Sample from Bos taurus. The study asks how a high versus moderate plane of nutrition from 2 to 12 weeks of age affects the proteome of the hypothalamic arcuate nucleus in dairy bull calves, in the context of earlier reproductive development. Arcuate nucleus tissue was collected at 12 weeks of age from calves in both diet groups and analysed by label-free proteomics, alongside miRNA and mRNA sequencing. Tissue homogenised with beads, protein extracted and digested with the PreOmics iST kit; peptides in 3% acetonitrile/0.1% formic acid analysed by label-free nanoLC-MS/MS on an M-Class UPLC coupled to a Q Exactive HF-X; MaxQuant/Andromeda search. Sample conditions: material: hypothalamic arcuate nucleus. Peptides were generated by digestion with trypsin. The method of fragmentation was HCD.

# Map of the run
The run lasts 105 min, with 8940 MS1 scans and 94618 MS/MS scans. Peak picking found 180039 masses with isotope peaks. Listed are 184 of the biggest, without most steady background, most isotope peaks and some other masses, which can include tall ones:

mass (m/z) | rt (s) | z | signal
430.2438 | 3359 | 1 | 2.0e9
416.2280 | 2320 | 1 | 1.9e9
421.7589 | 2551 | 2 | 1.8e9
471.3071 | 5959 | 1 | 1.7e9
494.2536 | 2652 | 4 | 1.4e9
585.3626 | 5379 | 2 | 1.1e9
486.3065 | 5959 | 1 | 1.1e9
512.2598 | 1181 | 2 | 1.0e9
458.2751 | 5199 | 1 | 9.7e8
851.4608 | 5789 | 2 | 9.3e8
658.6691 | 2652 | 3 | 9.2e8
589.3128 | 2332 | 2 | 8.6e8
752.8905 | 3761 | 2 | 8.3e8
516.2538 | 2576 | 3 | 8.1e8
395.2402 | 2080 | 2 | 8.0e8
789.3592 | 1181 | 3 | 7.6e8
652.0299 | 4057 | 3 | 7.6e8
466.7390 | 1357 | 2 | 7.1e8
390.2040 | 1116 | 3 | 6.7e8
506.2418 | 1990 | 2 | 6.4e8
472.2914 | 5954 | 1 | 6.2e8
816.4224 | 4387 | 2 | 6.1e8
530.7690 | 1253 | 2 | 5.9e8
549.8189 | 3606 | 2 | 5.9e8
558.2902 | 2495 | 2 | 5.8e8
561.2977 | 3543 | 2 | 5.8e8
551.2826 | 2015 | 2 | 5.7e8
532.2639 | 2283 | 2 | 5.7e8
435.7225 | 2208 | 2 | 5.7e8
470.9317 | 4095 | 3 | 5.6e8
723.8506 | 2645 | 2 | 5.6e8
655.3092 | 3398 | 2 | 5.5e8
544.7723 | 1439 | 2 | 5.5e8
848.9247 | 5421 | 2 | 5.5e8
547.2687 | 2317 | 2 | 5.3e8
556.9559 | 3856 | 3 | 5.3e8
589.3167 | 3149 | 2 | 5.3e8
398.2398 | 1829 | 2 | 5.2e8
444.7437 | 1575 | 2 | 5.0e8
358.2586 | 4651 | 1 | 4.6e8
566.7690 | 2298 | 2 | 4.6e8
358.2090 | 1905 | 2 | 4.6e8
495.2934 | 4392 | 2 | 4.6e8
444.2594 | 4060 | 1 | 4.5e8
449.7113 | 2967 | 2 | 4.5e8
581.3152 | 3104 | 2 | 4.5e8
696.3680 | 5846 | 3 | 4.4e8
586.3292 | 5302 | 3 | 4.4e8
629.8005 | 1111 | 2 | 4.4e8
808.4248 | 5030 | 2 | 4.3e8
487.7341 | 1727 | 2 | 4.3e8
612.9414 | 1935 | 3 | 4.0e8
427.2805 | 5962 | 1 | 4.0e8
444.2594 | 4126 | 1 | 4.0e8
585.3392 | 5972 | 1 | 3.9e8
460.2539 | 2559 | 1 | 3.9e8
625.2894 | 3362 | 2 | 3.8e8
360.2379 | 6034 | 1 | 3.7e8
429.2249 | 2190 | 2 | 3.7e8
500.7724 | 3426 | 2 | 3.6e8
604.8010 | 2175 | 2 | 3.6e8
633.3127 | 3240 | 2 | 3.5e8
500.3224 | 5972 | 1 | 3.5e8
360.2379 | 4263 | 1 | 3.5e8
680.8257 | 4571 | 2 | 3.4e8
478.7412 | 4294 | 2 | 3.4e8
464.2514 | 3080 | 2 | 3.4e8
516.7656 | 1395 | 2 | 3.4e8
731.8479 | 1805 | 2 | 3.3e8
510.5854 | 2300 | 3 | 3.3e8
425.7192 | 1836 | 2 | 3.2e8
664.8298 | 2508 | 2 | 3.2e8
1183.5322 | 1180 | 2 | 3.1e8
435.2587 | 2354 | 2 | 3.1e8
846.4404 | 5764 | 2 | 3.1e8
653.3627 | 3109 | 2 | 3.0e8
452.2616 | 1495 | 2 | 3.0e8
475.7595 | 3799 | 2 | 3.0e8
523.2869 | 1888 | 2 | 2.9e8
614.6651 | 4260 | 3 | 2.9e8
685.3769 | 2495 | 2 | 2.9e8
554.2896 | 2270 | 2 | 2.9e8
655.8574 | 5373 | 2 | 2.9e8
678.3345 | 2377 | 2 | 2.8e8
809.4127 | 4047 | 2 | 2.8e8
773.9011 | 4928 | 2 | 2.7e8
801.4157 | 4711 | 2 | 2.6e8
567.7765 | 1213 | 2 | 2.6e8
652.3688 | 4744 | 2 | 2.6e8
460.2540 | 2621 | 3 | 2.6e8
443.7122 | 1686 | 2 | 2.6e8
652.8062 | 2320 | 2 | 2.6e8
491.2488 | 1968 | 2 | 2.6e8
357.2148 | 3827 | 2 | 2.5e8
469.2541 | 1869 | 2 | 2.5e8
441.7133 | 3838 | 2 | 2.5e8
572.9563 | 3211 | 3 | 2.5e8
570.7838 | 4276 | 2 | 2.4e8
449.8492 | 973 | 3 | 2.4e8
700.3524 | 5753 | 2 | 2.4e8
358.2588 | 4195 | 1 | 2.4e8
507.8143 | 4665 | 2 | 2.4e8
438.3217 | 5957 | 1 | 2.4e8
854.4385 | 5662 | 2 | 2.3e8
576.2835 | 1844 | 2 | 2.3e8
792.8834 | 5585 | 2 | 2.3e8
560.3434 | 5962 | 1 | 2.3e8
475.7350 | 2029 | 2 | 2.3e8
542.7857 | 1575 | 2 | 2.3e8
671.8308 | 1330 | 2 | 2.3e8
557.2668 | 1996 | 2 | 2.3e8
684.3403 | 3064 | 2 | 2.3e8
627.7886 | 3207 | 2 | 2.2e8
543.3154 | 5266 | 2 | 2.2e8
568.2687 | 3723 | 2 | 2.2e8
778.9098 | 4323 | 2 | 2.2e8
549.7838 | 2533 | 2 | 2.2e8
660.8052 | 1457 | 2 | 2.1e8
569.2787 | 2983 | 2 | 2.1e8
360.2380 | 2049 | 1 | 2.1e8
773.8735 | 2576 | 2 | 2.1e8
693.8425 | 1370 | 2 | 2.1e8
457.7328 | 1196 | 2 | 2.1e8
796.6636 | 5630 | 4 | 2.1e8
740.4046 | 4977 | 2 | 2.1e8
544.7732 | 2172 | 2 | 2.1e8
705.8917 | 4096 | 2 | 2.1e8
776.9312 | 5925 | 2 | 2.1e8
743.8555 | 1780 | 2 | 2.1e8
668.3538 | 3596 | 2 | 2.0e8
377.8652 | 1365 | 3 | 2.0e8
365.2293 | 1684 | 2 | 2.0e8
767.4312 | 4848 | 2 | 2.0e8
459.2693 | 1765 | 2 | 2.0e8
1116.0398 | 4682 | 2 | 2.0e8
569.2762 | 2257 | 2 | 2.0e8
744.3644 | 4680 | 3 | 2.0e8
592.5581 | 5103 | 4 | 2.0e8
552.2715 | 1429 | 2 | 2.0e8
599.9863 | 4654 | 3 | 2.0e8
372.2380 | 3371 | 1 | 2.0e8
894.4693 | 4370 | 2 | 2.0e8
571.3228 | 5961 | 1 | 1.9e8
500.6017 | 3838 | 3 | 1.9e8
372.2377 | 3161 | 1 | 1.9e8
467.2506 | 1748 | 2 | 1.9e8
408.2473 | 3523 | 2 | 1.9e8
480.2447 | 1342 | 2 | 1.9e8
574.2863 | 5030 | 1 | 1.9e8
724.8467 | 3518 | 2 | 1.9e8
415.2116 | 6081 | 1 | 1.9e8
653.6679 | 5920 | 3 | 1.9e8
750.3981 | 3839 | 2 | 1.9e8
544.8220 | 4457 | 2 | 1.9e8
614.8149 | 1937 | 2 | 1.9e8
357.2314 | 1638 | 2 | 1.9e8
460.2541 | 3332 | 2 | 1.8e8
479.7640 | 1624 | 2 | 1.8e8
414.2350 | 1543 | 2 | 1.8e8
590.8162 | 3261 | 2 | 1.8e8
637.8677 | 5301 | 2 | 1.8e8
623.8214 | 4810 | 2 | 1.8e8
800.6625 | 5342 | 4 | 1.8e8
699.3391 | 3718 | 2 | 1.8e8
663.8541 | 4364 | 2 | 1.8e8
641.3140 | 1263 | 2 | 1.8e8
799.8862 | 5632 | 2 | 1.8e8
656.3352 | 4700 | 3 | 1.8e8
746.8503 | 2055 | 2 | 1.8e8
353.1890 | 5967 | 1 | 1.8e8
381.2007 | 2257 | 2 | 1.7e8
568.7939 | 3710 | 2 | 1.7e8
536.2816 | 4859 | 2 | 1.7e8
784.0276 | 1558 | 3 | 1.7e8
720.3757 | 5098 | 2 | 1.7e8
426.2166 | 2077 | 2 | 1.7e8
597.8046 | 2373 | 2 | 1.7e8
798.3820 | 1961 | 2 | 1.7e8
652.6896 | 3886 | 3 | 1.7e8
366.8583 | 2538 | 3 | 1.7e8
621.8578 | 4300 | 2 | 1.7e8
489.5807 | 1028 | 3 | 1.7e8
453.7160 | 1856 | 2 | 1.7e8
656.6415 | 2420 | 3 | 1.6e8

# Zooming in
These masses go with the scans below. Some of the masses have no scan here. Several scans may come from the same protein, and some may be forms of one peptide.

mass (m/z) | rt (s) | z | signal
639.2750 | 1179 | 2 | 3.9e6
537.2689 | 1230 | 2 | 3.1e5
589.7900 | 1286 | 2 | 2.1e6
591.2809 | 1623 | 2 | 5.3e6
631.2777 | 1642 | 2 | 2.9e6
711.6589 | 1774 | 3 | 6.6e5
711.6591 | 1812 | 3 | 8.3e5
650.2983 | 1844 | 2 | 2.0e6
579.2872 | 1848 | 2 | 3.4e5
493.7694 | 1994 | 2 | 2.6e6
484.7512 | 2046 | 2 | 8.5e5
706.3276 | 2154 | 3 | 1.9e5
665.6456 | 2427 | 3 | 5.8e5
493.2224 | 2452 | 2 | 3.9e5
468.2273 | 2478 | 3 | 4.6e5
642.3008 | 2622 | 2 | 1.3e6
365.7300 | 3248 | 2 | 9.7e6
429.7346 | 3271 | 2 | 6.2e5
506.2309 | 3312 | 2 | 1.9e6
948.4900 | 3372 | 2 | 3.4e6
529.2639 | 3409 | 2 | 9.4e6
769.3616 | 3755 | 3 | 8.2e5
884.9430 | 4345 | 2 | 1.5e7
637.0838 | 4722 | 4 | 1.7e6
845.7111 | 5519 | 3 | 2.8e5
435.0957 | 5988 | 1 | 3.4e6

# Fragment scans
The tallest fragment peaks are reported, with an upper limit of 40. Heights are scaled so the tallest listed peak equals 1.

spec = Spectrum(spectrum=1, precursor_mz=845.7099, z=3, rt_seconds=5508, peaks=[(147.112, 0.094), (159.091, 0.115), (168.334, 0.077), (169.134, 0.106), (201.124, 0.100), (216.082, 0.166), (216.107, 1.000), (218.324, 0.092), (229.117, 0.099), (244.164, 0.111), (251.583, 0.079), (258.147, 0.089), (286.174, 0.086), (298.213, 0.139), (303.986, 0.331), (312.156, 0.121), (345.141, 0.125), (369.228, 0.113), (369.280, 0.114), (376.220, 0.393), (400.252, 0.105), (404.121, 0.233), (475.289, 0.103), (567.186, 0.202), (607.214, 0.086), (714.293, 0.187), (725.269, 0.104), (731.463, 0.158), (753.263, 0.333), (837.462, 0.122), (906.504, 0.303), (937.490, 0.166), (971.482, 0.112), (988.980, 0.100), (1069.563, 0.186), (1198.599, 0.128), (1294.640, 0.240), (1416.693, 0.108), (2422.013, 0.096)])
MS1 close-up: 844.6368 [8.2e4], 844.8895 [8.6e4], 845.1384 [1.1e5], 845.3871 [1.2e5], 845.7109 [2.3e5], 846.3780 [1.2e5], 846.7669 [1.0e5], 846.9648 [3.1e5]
Matches:
* C(cam)DQYWPVDGSEEYGNFLVTQK - 90%
Source protein: Receptor-type tyrosine-protein phosphatase zeta (PTPRZ1, F1MGK5)
Fragment matches: 147.112 [y1] | 159.091 [Imm-W] | 258.147 [y2-17] | 286.174 [y5-17(2+)] | 312.156 [PVD internal] | 376.220 [y3] | 404.121 [b3] | 475.289 [y4] | 567.186 [b4] | 725.269 [a5] | 753.263 [b5] | 906.504 [y8] | 1069.563 [y9] | 1198.599 [y10]

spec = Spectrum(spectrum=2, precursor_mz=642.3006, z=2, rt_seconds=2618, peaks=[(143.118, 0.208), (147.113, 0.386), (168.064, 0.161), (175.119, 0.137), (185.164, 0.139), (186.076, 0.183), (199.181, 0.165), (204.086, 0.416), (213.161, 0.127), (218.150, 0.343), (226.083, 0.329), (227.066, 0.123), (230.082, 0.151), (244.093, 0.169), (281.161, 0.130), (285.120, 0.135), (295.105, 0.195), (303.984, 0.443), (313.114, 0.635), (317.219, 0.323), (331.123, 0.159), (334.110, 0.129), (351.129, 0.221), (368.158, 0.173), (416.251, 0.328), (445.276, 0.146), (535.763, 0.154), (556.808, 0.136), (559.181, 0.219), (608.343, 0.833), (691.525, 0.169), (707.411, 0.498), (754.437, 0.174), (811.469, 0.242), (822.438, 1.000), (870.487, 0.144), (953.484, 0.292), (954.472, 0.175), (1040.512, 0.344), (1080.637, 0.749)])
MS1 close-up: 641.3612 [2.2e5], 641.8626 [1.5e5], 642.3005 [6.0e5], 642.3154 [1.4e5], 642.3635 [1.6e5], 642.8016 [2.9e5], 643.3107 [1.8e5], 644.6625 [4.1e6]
Matches:
* ENSMDVYQVAK - 99%
Source protein: Receptor-type tyrosine-protein phosphatase zeta (PTPRZ1, F1MGK5)
Fragment matches: 147.113 [y1] | 218.150 [y2] | 226.083 [b2-18] | 227.066 [b2-17] | 244.093 [b2] | 313.114 [b3-18] | 317.219 [y3] | 331.123 [b3] | 334.110 [SMD internal] | 445.276 [y4] | 559.181 [b5-18] | 608.343 [y5] | 707.411 [y6] | 822.438 [y7] | 953.484 [y8] | 1040.512 [y9]

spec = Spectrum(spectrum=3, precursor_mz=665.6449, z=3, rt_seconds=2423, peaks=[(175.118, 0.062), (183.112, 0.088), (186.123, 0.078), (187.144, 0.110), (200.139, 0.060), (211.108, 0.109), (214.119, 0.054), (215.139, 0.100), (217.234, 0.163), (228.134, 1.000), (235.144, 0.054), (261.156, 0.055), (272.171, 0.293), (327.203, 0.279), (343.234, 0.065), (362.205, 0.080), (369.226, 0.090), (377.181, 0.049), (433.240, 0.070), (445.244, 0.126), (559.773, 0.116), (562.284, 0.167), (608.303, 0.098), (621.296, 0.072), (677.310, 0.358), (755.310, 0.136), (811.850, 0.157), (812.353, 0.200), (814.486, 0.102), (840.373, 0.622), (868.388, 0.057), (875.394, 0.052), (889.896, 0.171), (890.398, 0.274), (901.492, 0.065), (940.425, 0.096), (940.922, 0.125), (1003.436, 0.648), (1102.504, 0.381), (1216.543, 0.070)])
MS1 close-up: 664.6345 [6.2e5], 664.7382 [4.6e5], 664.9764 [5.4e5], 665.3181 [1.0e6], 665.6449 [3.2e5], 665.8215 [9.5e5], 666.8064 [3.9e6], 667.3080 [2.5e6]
Matches:
* ITGVISDDQTDMDRSPDK selected as M+2 - 60%
Source protein: Receptor-type tyrosine-protein phosphatase zeta (PTPRZ1, F1MGK5), if the peptide is right
Fragment matches: 187.144 [a2] | 215.139 [b2] | 755.310 [y13(2+)] | 811.850 [y14(2+)] | 812.353 [y14(2+) M+1] | 889.896 [y16(2+)] | 890.398 [y16(2+) M+1] | 940.425 [y17(2+)] | 940.922 [y17(2+) M+1]

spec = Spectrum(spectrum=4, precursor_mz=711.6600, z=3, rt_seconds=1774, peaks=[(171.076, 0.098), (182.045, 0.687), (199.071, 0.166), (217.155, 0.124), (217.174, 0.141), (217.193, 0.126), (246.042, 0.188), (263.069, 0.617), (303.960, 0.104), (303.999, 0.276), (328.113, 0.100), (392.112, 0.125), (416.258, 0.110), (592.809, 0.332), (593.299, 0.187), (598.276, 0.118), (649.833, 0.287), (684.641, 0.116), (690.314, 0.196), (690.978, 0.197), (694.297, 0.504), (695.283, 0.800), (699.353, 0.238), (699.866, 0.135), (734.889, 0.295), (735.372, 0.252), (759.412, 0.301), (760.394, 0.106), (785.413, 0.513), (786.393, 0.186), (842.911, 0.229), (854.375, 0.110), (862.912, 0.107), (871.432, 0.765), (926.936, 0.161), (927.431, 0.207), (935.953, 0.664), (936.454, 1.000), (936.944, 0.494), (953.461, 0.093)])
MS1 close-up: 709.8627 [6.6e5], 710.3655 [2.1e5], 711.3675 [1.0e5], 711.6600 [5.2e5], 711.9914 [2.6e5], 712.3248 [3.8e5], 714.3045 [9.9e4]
Matches:
* DM(ox)EGDTAVNPGRDGATNQIR - 99%
Source protein: Receptor-type tyrosine-protein phosphatase zeta (PTPRZ1, F1MGK5)
Fragment matches: 199.071 [b2-64] | 263.069 [b2] | 328.113 [b3-64] | 392.112 [b3] | 416.258 [y3] | 592.809 [y11(2+)] | 649.833 [y12(2+)] | 699.353 [y13(2+)] | 734.889 [y14(2+)] | 759.412 [y7] | 785.413 [y15(2+)] | 842.911 [y16(2+)] | 862.912 [y17-17(2+)] | 871.432 [y17(2+)] | 926.936 [y18-18(2+)] | 927.431 [y18-17(2+)] | 935.953 [y18(2+)] | 936.454 [y18(2+) M+1]

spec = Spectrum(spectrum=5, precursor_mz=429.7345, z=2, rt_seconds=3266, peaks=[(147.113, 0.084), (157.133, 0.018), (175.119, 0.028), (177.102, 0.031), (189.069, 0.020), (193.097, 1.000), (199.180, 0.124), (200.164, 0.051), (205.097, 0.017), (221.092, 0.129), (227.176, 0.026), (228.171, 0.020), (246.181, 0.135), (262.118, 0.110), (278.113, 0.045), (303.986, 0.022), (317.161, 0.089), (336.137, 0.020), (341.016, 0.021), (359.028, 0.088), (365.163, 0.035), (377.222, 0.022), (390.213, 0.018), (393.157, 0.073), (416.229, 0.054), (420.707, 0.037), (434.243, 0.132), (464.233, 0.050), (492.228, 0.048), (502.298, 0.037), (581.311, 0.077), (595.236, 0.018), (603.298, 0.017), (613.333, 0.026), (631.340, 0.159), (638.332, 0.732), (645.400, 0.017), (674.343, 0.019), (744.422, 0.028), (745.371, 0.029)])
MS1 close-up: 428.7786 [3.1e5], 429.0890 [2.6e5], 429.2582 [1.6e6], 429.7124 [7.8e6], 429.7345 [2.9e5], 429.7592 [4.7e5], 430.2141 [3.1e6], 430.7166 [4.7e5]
Matches:
* IAFHWGK - 90%
Source protein: Receptor-type tyrosine-protein phosphatase zeta (PTPRZ1, F1MGK5)
Fragment matches: 147.113 [y1] | 157.133 [a2] | 390.213 [y3] | 674.343 [y5] | 745.371 [y6]
Likely co-fragmented peptide: GYGFGMVK (2+, m/z 429.71): 221.092 [b2] | 246.181 [y2] | 278.113 [b3] | 377.222 [y3] | 434.243 [y4] | 581.311 [y5] | 638.332 [y6]

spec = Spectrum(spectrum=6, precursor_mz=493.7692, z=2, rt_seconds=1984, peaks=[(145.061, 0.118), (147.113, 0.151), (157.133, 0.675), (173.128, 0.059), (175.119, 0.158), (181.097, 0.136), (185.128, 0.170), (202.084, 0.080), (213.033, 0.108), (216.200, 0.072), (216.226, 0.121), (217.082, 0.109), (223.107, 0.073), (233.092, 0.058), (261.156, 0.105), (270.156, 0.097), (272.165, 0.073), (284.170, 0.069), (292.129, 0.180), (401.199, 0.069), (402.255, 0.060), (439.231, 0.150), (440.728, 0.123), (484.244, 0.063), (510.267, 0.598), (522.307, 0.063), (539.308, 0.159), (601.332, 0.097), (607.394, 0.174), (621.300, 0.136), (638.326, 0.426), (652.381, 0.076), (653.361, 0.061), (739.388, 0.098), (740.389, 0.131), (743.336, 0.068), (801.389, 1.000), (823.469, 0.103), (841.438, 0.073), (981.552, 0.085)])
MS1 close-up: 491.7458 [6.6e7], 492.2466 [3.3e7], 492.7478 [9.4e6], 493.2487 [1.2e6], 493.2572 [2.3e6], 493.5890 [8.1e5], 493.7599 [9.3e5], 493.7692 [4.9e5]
Matches:
* YSEPLLHK - 90%
Source protein: Receptor-type tyrosine-protein phosphatase zeta (PTPRZ1, F1MGK5)
Fragment matches: 147.113 [y1] | 223.107 [a2] | 233.092 [b2-18] | 284.170 [y2] | 607.394 [y5] | 823.469 [y7]

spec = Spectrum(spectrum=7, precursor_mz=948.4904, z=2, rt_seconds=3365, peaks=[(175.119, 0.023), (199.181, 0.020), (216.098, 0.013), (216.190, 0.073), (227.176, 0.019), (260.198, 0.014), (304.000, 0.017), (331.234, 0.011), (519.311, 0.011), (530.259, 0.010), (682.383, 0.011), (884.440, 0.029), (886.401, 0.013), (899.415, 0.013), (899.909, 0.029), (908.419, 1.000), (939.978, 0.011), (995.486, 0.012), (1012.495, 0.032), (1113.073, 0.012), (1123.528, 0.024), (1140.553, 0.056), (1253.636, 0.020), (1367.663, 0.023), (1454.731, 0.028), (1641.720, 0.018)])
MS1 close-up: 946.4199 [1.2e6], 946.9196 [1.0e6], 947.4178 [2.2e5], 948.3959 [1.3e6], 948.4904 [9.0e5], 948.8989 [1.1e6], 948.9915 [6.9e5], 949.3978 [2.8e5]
Matches:
* LLSQSNIQQSDYSTALK - 99%
Source protein: Receptor-type tyrosine-protein phosphatase zeta (PTPRZ1, F1MGK5)
Fragment matches: 199.181 [a2] | 227.176 [b2] | 260.198 [y2] | 331.234 [y3] | 519.311 [y5] | 682.383 [y6] | 884.440 [y8] | 939.978 [parent-17(2+)] | 1012.495 [y9] | 1123.528 [y10-17] | 1140.553 [y10] | 1253.636 [y11] | 1367.663 [y12] | 1454.731 [y13]

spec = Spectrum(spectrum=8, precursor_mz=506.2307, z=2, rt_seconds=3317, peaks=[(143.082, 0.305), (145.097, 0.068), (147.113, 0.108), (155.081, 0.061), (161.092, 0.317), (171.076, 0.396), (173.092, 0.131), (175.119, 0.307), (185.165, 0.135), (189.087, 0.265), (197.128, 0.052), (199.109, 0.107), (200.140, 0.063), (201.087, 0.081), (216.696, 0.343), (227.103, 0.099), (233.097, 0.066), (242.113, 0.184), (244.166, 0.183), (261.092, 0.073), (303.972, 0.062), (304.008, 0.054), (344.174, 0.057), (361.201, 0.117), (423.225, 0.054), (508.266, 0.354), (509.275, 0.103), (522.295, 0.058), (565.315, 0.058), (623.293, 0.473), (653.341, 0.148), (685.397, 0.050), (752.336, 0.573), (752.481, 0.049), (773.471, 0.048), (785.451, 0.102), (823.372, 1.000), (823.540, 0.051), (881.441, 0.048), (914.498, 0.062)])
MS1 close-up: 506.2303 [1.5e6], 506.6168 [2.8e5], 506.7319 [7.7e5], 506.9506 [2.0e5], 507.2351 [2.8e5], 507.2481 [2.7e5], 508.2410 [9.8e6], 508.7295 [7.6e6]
Matches:
* STAEDFWR - 99%
Source protein: Receptor-type tyrosine-protein phosphatase zeta (PTPRZ1, F1MGK5)
Fragment matches: 145.097 [TA-28 internal] | 155.081 [TA-18 internal] | 161.092 [a2] | 171.076 [b2-18] | 173.092 [TA internal] | 175.119 [y1] | 189.087 [b2] | 201.087 [AE internal] | 242.113 [b3-18] | 344.174 [y2-17] | 361.201 [y2] | 508.266 [y3] | 623.293 [y4] | 752.336 [y5] | 823.372 [y6]

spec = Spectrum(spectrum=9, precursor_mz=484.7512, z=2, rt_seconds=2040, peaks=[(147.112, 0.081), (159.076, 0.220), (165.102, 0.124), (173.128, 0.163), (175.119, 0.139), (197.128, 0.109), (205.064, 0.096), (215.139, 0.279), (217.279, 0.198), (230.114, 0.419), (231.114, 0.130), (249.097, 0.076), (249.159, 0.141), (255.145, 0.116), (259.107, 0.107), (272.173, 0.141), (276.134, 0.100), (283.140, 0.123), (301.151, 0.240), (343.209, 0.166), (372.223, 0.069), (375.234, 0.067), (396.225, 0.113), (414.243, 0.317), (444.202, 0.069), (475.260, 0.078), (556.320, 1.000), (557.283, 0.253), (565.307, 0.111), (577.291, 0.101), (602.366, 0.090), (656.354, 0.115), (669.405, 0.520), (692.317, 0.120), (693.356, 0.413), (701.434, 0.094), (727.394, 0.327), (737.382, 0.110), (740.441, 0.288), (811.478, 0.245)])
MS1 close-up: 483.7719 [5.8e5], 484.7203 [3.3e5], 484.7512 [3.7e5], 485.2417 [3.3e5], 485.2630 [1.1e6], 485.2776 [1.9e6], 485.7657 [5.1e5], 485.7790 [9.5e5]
Matches:
* FQQTAAFR - 90%
Source protein: Leucine zipper transcription factor-like protein 1 (LZTFL1, Q3ZBL4)
Fragment matches: 175.119 [y1] | 259.107 [b2-17] | 276.134 [b2] | 565.307 [y5] | 693.356 [y6]
Likely co-fragmented peptide: EIAVLC(cam)HK (2+, m/z 485.26): 147.112 [y1] | 444.202 [y3] | 557.283 [y4] | 656.354 [y5] | 727.394 [y6]

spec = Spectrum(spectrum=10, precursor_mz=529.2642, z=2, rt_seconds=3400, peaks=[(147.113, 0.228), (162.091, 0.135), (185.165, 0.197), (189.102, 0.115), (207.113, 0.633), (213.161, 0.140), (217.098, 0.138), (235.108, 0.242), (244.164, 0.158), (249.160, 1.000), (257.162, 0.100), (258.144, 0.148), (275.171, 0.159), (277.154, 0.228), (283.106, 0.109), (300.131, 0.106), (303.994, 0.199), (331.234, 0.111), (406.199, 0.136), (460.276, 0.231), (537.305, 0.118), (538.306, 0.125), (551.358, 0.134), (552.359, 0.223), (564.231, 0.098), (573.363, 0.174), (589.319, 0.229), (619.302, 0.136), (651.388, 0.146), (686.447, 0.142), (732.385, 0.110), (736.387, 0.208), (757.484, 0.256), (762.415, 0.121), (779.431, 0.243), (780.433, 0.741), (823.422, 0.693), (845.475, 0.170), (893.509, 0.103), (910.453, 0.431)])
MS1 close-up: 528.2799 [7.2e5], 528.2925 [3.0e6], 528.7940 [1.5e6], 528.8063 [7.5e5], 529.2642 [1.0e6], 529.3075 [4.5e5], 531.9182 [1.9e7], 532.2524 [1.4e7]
Matches:
* FSSFEEAIK - 99%
Source protein: Receptor-type tyrosine-protein phosphatase zeta (PTPRZ1, F1MGK5)
Fragment matches: 147.113 [y1] | 207.113 [a2] | 217.098 [b2-18] | 235.108 [b2] | 331.234 [y3] | 460.276 [y4] | 589.319 [y5] | 736.387 [y6] | 823.422 [y7] | 910.453 [y8]
Likely co-fragmented peptide: NGQALLALEK (2+, m/z 528.81): 300.131 [b3] | 573.363 [y5] | 686.447 [y6] | 757.484 [y7]

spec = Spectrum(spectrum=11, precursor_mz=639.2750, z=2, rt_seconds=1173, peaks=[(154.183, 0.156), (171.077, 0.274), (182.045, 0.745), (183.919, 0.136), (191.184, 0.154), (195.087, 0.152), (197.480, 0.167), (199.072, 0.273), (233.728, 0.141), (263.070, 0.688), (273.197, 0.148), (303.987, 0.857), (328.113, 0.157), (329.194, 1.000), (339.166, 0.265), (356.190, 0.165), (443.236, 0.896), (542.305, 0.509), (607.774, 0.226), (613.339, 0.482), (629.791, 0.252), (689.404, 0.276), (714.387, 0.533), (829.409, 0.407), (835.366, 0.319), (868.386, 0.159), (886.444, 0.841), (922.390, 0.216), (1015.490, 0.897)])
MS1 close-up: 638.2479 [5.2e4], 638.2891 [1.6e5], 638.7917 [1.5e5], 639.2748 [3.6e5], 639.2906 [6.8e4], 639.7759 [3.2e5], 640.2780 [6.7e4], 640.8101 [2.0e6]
Matches:
* DM(ox)EGDTAVNPGR - 99%
Source protein: Receptor-type tyrosine-protein phosphatase zeta (PTPRZ1, F1MGK5)
Fragment matches: 199.072 [b2-64] | 263.070 [b2] | 328.113 [b3-64] | 329.194 [y3] | 443.236 [y4] | 542.305 [y5] | 613.339 [y6] | 714.387 [y7] | 829.409 [y8] | 886.444 [y9] | 1015.490 [y10]

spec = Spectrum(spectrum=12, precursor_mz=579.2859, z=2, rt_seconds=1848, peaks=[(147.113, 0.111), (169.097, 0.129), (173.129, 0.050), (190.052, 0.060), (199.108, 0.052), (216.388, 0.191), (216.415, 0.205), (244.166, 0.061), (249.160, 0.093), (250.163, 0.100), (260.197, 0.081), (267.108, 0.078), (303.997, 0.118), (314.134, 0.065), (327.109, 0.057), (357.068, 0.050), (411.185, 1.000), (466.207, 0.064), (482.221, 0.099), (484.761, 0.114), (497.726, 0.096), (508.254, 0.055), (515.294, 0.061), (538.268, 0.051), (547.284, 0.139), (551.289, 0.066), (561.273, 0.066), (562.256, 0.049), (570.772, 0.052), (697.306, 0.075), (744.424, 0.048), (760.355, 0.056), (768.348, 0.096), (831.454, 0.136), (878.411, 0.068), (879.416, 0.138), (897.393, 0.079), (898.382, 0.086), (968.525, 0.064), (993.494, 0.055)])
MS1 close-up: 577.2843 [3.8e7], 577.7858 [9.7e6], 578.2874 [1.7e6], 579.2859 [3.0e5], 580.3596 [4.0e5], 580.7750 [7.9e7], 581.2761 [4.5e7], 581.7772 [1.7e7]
Matches:
* (ac)-M(ox)HSLNQEIK - 99%
Source protein: Dual specificity protein phosphatase 19 (DUSP19, A0AAA9TVN4)
Fragment matches: 147.113 [y1] | 190.052 [b1] | 260.197 [y2] | 327.109 [b2] | 484.761 [y8(2+)] | 497.726 [b8-17(2+)] | 547.284 [parent-64(2+)] | 570.772 [parent-17(2+)] | 744.424 [y6] | 831.454 [y7] | 898.382 [b7] | 968.525 [y8]

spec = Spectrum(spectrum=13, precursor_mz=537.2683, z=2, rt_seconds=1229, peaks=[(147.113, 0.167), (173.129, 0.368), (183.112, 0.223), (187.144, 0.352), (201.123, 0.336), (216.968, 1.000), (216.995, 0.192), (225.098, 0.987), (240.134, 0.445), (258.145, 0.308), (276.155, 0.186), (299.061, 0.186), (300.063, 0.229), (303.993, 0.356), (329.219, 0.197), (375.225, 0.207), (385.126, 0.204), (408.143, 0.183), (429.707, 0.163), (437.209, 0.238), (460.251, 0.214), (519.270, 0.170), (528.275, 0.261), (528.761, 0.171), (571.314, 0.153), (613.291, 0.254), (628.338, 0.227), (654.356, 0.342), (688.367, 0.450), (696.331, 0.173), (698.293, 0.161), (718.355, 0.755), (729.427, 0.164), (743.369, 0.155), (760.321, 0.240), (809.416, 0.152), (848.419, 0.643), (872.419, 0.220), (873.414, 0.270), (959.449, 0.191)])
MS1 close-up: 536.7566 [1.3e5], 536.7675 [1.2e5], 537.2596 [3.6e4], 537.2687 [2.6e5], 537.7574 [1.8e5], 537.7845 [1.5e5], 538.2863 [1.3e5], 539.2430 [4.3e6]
Matches:
* VTLM(ox)AEEHK - 80%
* LSEDGPGNGVK selected as M+1 - 5%
Source protein: Receptor-type tyrosine-protein phosphatase zeta (PTPRZ1, F1MGK5), if the peptide is right
Fragment matches, taking the likeliest candidate: 147.113 [y1] | 173.129 [a2] | 183.112 [b2-18] | 201.123 [b2] | 437.209 [y7(2+)] | 613.291 [y5] | 696.331 [y6-64] | 760.321 [y6] | 809.416 [y7-64] | 873.414 [y7]
Likely co-fragmented peptide: SHC(cam)IAEVEK (2+, m/z 536.76): 225.098 [b2] | 276.155 [y2] | 375.225 [y3] | 385.126 [b3] | 698.293 [b6] | 848.419 [y7]

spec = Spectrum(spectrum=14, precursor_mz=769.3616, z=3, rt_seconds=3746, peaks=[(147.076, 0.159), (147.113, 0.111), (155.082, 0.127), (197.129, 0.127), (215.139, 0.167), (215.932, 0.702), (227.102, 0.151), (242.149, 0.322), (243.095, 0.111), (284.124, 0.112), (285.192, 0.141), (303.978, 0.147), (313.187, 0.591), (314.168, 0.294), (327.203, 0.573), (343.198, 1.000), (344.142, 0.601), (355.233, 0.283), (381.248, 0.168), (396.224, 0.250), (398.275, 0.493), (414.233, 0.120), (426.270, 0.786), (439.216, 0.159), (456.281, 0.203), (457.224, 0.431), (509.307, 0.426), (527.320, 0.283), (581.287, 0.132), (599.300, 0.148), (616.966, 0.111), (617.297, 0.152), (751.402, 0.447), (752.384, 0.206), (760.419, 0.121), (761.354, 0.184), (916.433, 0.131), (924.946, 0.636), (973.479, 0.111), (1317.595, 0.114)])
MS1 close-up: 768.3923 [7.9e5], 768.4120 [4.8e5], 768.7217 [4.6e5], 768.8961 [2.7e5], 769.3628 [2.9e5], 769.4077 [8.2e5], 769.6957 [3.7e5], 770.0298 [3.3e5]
Matches:
* SSGPEPSYALTNEEGSQHLFR - 60%
Source protein: Receptor-type tyrosine-protein phosphatase zeta (PTPRZ1, F1MGK5), if the peptide is right
Fragment matches: 147.076 [a2] | 916.433 [y16-17(2+)] | 924.946 [y16(2+)] | 973.479 [y8] | 1317.595 [y11]

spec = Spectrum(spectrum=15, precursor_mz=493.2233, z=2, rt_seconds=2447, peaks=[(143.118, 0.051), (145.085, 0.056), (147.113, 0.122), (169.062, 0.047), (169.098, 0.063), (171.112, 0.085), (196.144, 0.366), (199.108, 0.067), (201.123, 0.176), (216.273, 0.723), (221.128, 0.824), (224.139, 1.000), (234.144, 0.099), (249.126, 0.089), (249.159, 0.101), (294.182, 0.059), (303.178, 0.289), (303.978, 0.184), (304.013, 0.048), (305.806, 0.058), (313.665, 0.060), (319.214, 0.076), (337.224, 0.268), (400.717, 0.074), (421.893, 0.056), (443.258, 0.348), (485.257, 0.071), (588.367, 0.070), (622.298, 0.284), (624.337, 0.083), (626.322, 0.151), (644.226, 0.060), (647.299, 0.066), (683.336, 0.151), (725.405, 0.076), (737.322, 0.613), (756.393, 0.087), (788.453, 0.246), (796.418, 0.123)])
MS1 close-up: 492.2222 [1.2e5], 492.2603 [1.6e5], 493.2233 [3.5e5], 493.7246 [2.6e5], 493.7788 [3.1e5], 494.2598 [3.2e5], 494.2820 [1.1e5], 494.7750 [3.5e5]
Matches:
* TFDGFDQR - 45%
Source protein: a variant or close relative of SERPINE1 mRNA binding protein 1 (SERBP1, A0AAF6DM04), if the peptide is right
Fragment matches: 221.128 [a2] | 249.126 [b2] | 303.178 [y2] | 622.298 [y5] | 737.322 [y6]

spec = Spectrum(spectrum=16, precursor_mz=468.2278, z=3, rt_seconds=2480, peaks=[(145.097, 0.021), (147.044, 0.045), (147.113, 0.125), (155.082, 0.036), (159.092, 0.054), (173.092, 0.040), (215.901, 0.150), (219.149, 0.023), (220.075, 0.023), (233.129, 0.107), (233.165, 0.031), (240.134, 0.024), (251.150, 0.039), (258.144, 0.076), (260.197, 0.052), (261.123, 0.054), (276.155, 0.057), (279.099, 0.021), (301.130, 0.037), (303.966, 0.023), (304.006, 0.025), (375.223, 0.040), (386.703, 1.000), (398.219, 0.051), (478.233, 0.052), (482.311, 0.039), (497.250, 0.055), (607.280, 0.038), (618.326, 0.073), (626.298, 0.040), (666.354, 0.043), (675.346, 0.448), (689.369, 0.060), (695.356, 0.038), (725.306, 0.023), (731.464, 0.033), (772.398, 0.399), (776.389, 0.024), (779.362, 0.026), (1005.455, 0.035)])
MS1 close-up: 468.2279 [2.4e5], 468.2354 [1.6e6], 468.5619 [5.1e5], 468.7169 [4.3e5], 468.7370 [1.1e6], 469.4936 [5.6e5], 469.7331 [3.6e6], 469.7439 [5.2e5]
Matches:
* FLHPEATEAMEK - 90%
Source protein: Ubiquitin-like protein 4A (UBL4A, Q3SZ34)
Fragment matches: 147.113 [y1] | 233.165 [a2] | 258.144 [y2-18] | 276.155 [y2] | 398.219 [b3] | 478.233 [y4] | 607.280 [y5] | 695.356 [b6] | 779.362 [y7] | 1005.455 [y9]

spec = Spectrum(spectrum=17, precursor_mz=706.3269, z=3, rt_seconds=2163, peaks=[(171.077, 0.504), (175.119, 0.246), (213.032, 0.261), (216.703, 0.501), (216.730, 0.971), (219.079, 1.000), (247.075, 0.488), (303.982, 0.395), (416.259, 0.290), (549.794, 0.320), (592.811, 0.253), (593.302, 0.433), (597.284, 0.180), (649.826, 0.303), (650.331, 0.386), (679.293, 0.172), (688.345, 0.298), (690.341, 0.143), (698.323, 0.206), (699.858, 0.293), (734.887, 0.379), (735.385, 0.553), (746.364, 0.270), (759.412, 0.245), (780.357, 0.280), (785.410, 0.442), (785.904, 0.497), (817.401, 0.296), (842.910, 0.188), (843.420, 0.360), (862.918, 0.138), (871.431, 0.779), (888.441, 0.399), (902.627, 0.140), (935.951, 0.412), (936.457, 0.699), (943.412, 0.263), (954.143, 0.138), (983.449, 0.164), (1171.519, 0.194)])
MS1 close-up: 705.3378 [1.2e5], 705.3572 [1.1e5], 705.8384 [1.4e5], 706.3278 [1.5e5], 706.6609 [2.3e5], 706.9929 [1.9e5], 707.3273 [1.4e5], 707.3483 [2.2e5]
Against scan 4, the neutral mass is about 16.00 Da lighter. Shared peaks include scan 4's y7, y11(2+), y12(2+), y14(2+), y15(2+), y16(2+), y17(2+) and y18(2+). Moved by the same mass: that scan's b2 to 247.075.
Matches:
* DMEGDTAVNPGRDGATNQIR - 99%
Source protein: Receptor-type tyrosine-protein phosphatase zeta (PTPRZ1, F1MGK5)
Fragment matches: 175.119 [y1] | 219.079 [a2] | 247.075 [b2] | 416.259 [y3] | 592.811 [y11(2+)] | 649.826 [y12(2+)] | 650.331 [y12(2+) M+1] | 734.887 [y14(2+)] | 735.385 [y14(2+) M+1] | 759.412 [y7] | 785.410 [y15(2+)] | 842.910 [y16(2+)] | 843.420 [y16(2+) M+1] | 862.918 [y17-17(2+)] | 871.431 [y17(2+)] | 935.951 [y18(2+)] | 936.457 [y18(2+) M+1]

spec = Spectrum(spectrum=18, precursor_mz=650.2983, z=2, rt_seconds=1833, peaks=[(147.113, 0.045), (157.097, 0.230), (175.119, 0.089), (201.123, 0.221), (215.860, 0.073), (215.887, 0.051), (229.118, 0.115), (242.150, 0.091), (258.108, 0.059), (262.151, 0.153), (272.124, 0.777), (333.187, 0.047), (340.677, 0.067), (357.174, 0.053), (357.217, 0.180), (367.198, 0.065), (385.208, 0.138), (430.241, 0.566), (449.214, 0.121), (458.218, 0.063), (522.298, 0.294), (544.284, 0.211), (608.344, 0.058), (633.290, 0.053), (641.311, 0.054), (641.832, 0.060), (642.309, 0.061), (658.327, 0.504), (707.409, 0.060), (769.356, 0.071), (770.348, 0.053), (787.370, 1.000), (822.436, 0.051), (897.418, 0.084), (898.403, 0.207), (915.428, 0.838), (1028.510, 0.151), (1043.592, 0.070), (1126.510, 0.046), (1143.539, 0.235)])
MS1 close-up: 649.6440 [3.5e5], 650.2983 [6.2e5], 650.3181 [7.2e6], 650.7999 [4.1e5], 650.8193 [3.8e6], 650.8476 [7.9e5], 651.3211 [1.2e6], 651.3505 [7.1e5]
Relative to scan 2, the neutral mass is about 16.00 Da heavier. The peaks in common include scan 2's y1, y5, y6 and y7.
Matches:
* ENSM(ox)DVYQVAK - 90%
Source protein: Receptor-type tyrosine-protein phosphatase zeta (PTPRZ1, F1MGK5)
Fragment matches: 147.113 [y1] | 201.123 [y2-17] | 608.344 [y5] | 707.409 [y6] | 822.436 [y7]
Likely co-fragmented peptide: GVDLQENNPASR (2+, m/z 650.32): 157.097 [b2] | 175.119 [y1] | 262.151 [y2] | 272.124 [b3] | 333.187 [y3] | 385.208 [b4] | 430.241 [y4] | 544.284 [y5] | 642.309 [b6] | 658.327 [y6] | 787.370 [y7] | 915.428 [y8] | 1028.510 [y9] | 1143.539 [y10]

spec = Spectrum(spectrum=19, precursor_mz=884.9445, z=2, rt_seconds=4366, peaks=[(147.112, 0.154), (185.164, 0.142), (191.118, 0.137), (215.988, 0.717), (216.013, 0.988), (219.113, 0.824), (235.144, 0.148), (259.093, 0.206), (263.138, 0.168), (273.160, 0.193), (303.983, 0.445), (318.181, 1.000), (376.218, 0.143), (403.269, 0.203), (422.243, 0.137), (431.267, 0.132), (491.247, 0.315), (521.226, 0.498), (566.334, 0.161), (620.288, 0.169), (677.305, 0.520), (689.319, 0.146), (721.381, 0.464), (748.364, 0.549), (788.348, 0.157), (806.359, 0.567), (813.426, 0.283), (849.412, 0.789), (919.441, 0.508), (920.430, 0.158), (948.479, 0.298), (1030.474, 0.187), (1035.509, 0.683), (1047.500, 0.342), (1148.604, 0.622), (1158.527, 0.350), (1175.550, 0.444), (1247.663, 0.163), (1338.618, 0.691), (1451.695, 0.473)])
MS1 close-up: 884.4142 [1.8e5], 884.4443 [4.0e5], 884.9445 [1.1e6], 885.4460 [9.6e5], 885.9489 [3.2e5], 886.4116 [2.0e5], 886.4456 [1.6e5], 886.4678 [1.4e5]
Matches:
* FAVLYQQLEGEDQTK - 99%
Source protein: Receptor-type tyrosine-protein phosphatase zeta (PTPRZ1, F1MGK5)
Fragment matches: 147.112 [y1] | 191.118 [a2] | 219.113 [b2] | 318.181 [b3] | 376.218 [y3] | 403.269 [a4] | 431.267 [b4] | 491.247 [y4] | 620.288 [y5] | 677.305 [y6] | 788.348 [y7-18] | 806.359 [y7] | 919.441 [y8] | 1030.474 [y9-17] | 1047.500 [y9] | 1158.527 [y10-17] | 1175.550 [y10] | 1338.618 [y11] | 1451.695 [y12]

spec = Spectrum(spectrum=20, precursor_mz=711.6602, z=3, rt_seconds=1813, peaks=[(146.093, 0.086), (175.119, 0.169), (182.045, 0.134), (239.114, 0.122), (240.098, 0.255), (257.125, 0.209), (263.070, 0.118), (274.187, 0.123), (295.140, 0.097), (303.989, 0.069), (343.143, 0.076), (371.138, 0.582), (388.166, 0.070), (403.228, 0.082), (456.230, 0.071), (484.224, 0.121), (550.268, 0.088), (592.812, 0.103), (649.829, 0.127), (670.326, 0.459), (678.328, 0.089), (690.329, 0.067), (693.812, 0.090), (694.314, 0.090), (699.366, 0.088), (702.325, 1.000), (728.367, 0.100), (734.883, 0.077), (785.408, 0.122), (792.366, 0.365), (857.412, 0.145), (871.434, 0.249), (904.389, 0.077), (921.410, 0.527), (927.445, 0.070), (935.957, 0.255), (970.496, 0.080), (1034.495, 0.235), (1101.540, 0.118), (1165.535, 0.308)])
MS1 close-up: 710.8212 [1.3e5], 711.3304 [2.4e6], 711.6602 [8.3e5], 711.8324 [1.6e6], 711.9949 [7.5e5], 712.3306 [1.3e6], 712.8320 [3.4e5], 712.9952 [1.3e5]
Same precursor as scan 4. The peaks in common include scan 4's b2, y11(2+), y12(2+), y13(2+), y14(2+), y15(2+), y17(2+) and y18(2+).
Matches:
* DM(ox)EGDTAVNPGRDGATNQIR - 90%
Source protein: Receptor-type tyrosine-protein phosphatase zeta (PTPRZ1, F1MGK5)
Fragment matches: 175.119 [y1] | 263.070 [b2] | 592.812 [y11(2+)] | 649.829 [y12(2+)] | 690.329 [parent-64(3+)] | 699.366 [y13(2+)] | 734.883 [y14(2+)] | 785.408 [y15(2+)] | 857.412 [y8-17] | 871.434 [y17(2+)] | 927.445 [y18-17(2+)] | 935.957 [y18(2+)]

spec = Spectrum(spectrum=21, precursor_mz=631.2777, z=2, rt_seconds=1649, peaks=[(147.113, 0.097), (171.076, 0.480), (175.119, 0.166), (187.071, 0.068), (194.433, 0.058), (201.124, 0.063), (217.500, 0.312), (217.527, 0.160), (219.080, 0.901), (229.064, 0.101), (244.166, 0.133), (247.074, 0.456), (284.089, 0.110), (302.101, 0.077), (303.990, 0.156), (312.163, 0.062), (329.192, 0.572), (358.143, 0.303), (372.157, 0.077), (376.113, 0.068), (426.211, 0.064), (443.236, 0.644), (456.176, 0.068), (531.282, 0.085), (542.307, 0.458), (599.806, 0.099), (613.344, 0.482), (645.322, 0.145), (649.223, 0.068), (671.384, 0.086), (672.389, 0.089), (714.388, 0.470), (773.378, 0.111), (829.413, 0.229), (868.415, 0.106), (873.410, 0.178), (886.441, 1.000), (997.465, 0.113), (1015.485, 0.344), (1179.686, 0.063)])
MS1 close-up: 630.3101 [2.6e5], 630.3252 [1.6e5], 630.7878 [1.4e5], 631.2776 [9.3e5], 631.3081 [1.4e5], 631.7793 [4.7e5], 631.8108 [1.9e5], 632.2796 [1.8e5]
Compared with scan 11, this peptide measures about 15.99 Da lighter. Recurring here: scan 11's y3, y4, y5, y6, y7, y8, y9 and y10. Moved by the same mass: scan 11's b2 to 247.074.
Matches:
* DMEGDTAVNPGR - 99%
Source protein: Receptor-type tyrosine-protein phosphatase zeta (PTPRZ1, F1MGK5)
Fragment matches: 175.119 [y1] | 187.071 [EG internal] | 219.080 [a2] | 229.064 [b2-18] | 247.074 [b2] | 284.089 [EGD-18 internal] | 302.101 [EGD internal] | 312.163 [y3-17] | 329.192 [y3] | 376.113 [b3] | 426.211 [y4-17] | 443.236 [y4] | 542.307 [y5] | 613.344 [y6] | 649.223 [b6] | 714.388 [y7] | 829.413 [y8] | 868.415 [y9-18] | 886.441 [y9] | 997.465 [y10-18] | 1015.485 [y10]

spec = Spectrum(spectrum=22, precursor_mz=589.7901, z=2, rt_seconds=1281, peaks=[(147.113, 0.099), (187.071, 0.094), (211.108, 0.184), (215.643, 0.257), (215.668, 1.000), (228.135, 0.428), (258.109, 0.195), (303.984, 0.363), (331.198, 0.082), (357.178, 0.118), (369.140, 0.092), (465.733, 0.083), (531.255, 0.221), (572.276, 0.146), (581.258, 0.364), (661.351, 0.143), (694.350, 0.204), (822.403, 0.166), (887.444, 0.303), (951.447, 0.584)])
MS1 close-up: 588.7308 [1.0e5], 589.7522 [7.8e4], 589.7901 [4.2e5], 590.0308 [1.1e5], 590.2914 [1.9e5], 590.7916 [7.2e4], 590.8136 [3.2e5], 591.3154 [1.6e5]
Matches:
* VQEQLSM(ox)AEK - 99%
Source protein: Leucine zipper transcription factor-like protein 1 (LZTFL1, Q3ZBL4)
Fragment matches: 147.113 [y1] | 211.108 [b2-17] | 228.135 [b2] | 258.109 [QE internal] | 357.178 [b3] | 531.255 [y9-18(2+)] | 581.258 [y5] | 694.350 [y6] | 822.403 [y7] | 887.444 [y8-64] | 951.447 [y8]

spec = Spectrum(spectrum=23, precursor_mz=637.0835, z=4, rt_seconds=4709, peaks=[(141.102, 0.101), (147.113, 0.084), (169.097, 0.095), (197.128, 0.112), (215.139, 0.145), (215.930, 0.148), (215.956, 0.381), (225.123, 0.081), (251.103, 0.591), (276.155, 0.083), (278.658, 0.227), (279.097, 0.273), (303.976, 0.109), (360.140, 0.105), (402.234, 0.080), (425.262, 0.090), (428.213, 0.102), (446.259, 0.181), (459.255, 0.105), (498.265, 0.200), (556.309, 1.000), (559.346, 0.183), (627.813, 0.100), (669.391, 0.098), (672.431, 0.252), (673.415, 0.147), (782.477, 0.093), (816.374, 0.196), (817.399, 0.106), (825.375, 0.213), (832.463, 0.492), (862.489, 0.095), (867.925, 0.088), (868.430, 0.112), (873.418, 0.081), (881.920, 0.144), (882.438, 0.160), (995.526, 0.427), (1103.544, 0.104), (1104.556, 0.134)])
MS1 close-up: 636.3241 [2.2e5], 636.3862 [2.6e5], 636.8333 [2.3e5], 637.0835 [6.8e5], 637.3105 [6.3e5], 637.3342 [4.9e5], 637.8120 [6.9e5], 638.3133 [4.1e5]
Matches:
* ETEVPDSHIHAYVNGLLIPGPTGK selected as M+1 - 90%
Source protein: Receptor-type tyrosine-protein phosphatase zeta (PTPRZ1, F1MGK5)
Fragment matches: 147.113 [y1] | 278.658 [y6(2+)] | 360.140 [b3] | 402.234 [y4] | 459.255 [y5] | 556.309 [y6] | 669.391 [y7] | 782.477 [y8] | 816.374 [b15-18(2+)] | 825.375 [b15(2+)] | 873.418 [b16-17(2+)] | 881.920 [b16(2+)]

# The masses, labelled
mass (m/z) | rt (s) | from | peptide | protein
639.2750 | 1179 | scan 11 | DM(ox)EGDTAVNPGR | PTPRZ1
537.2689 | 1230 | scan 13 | VTLM(ox)AEEHK (uncertain) | PTPRZ1, if the peptide is right
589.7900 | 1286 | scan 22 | VQEQLSM(ox)AEK | LZTFL1
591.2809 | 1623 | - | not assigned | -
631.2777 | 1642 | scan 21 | DMEGDTAVNPGR | PTPRZ1
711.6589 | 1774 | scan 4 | DM(ox)EGDTAVNPGRDGATNQIR | PTPRZ1
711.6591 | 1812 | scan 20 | DM(ox)EGDTAVNPGRDGATNQIR | PTPRZ1
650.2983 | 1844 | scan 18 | ENSM(ox)DVYQVAK | PTPRZ1
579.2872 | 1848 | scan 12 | (ac)-M(ox)HSLNQEIK | DUSP19
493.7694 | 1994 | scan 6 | YSEPLLHK | PTPRZ1
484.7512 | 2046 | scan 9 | FQQTAAFR | LZTFL1
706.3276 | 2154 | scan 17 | DMEGDTAVNPGRDGATNQIR | PTPRZ1
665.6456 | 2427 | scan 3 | ITGVISDDQTDMDRSPDK selected as M+2 (uncertain) | PTPRZ1, if the peptide is right
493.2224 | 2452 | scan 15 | TFDGFDQR (only a guess) | a variant or close relative of SERBP1, if the peptide is right
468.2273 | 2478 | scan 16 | FLHPEATEAMEK | UBL4A
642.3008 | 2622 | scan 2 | ENSMDVYQVAK | PTPRZ1
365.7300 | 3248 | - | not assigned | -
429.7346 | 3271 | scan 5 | IAFHWGK | PTPRZ1
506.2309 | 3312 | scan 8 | STAEDFWR | PTPRZ1
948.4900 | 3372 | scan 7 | LLSQSNIQQSDYSTALK | PTPRZ1
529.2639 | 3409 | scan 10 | FSSFEEAIK | PTPRZ1
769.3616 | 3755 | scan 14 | SSGPEPSYALTNEEGSQHLFR (uncertain) | PTPRZ1, if the peptide is right
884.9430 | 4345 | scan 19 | FAVLYQQLEGEDQTK | PTPRZ1
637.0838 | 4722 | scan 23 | ETEVPDSHIHAYVNGLLIPGPTGK selected as M+1 | PTPRZ1
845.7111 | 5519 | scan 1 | C(cam)DQYWPVDGSEEYGNFLVTQK | PTPRZ1
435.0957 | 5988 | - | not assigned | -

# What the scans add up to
- Scans 1, 2, 4, 5, 6, 7, 8, 10, 11, 17, 18, 19, 20, 21 and 23: 11 peptides of Receptor-type tyrosine-protein phosphatase zeta (PTPRZ1, F1MGK5). These scans cover residues 126-132, 163-171, 346-360, 435-454, 1277-1284, 1814-1821, 1845-1865, 2005-2028, 2037-2053 and 2254-2264 of its 2323 residues. Scans 3, 13 and 14 may belong here too.
- Scans 9 and 22: 2 peptides of Leucine zipper transcription factor-like protein 1 (LZTFL1, Q3ZBL4). These scans cover residues 250-259 and 265-272 of its 299 residues.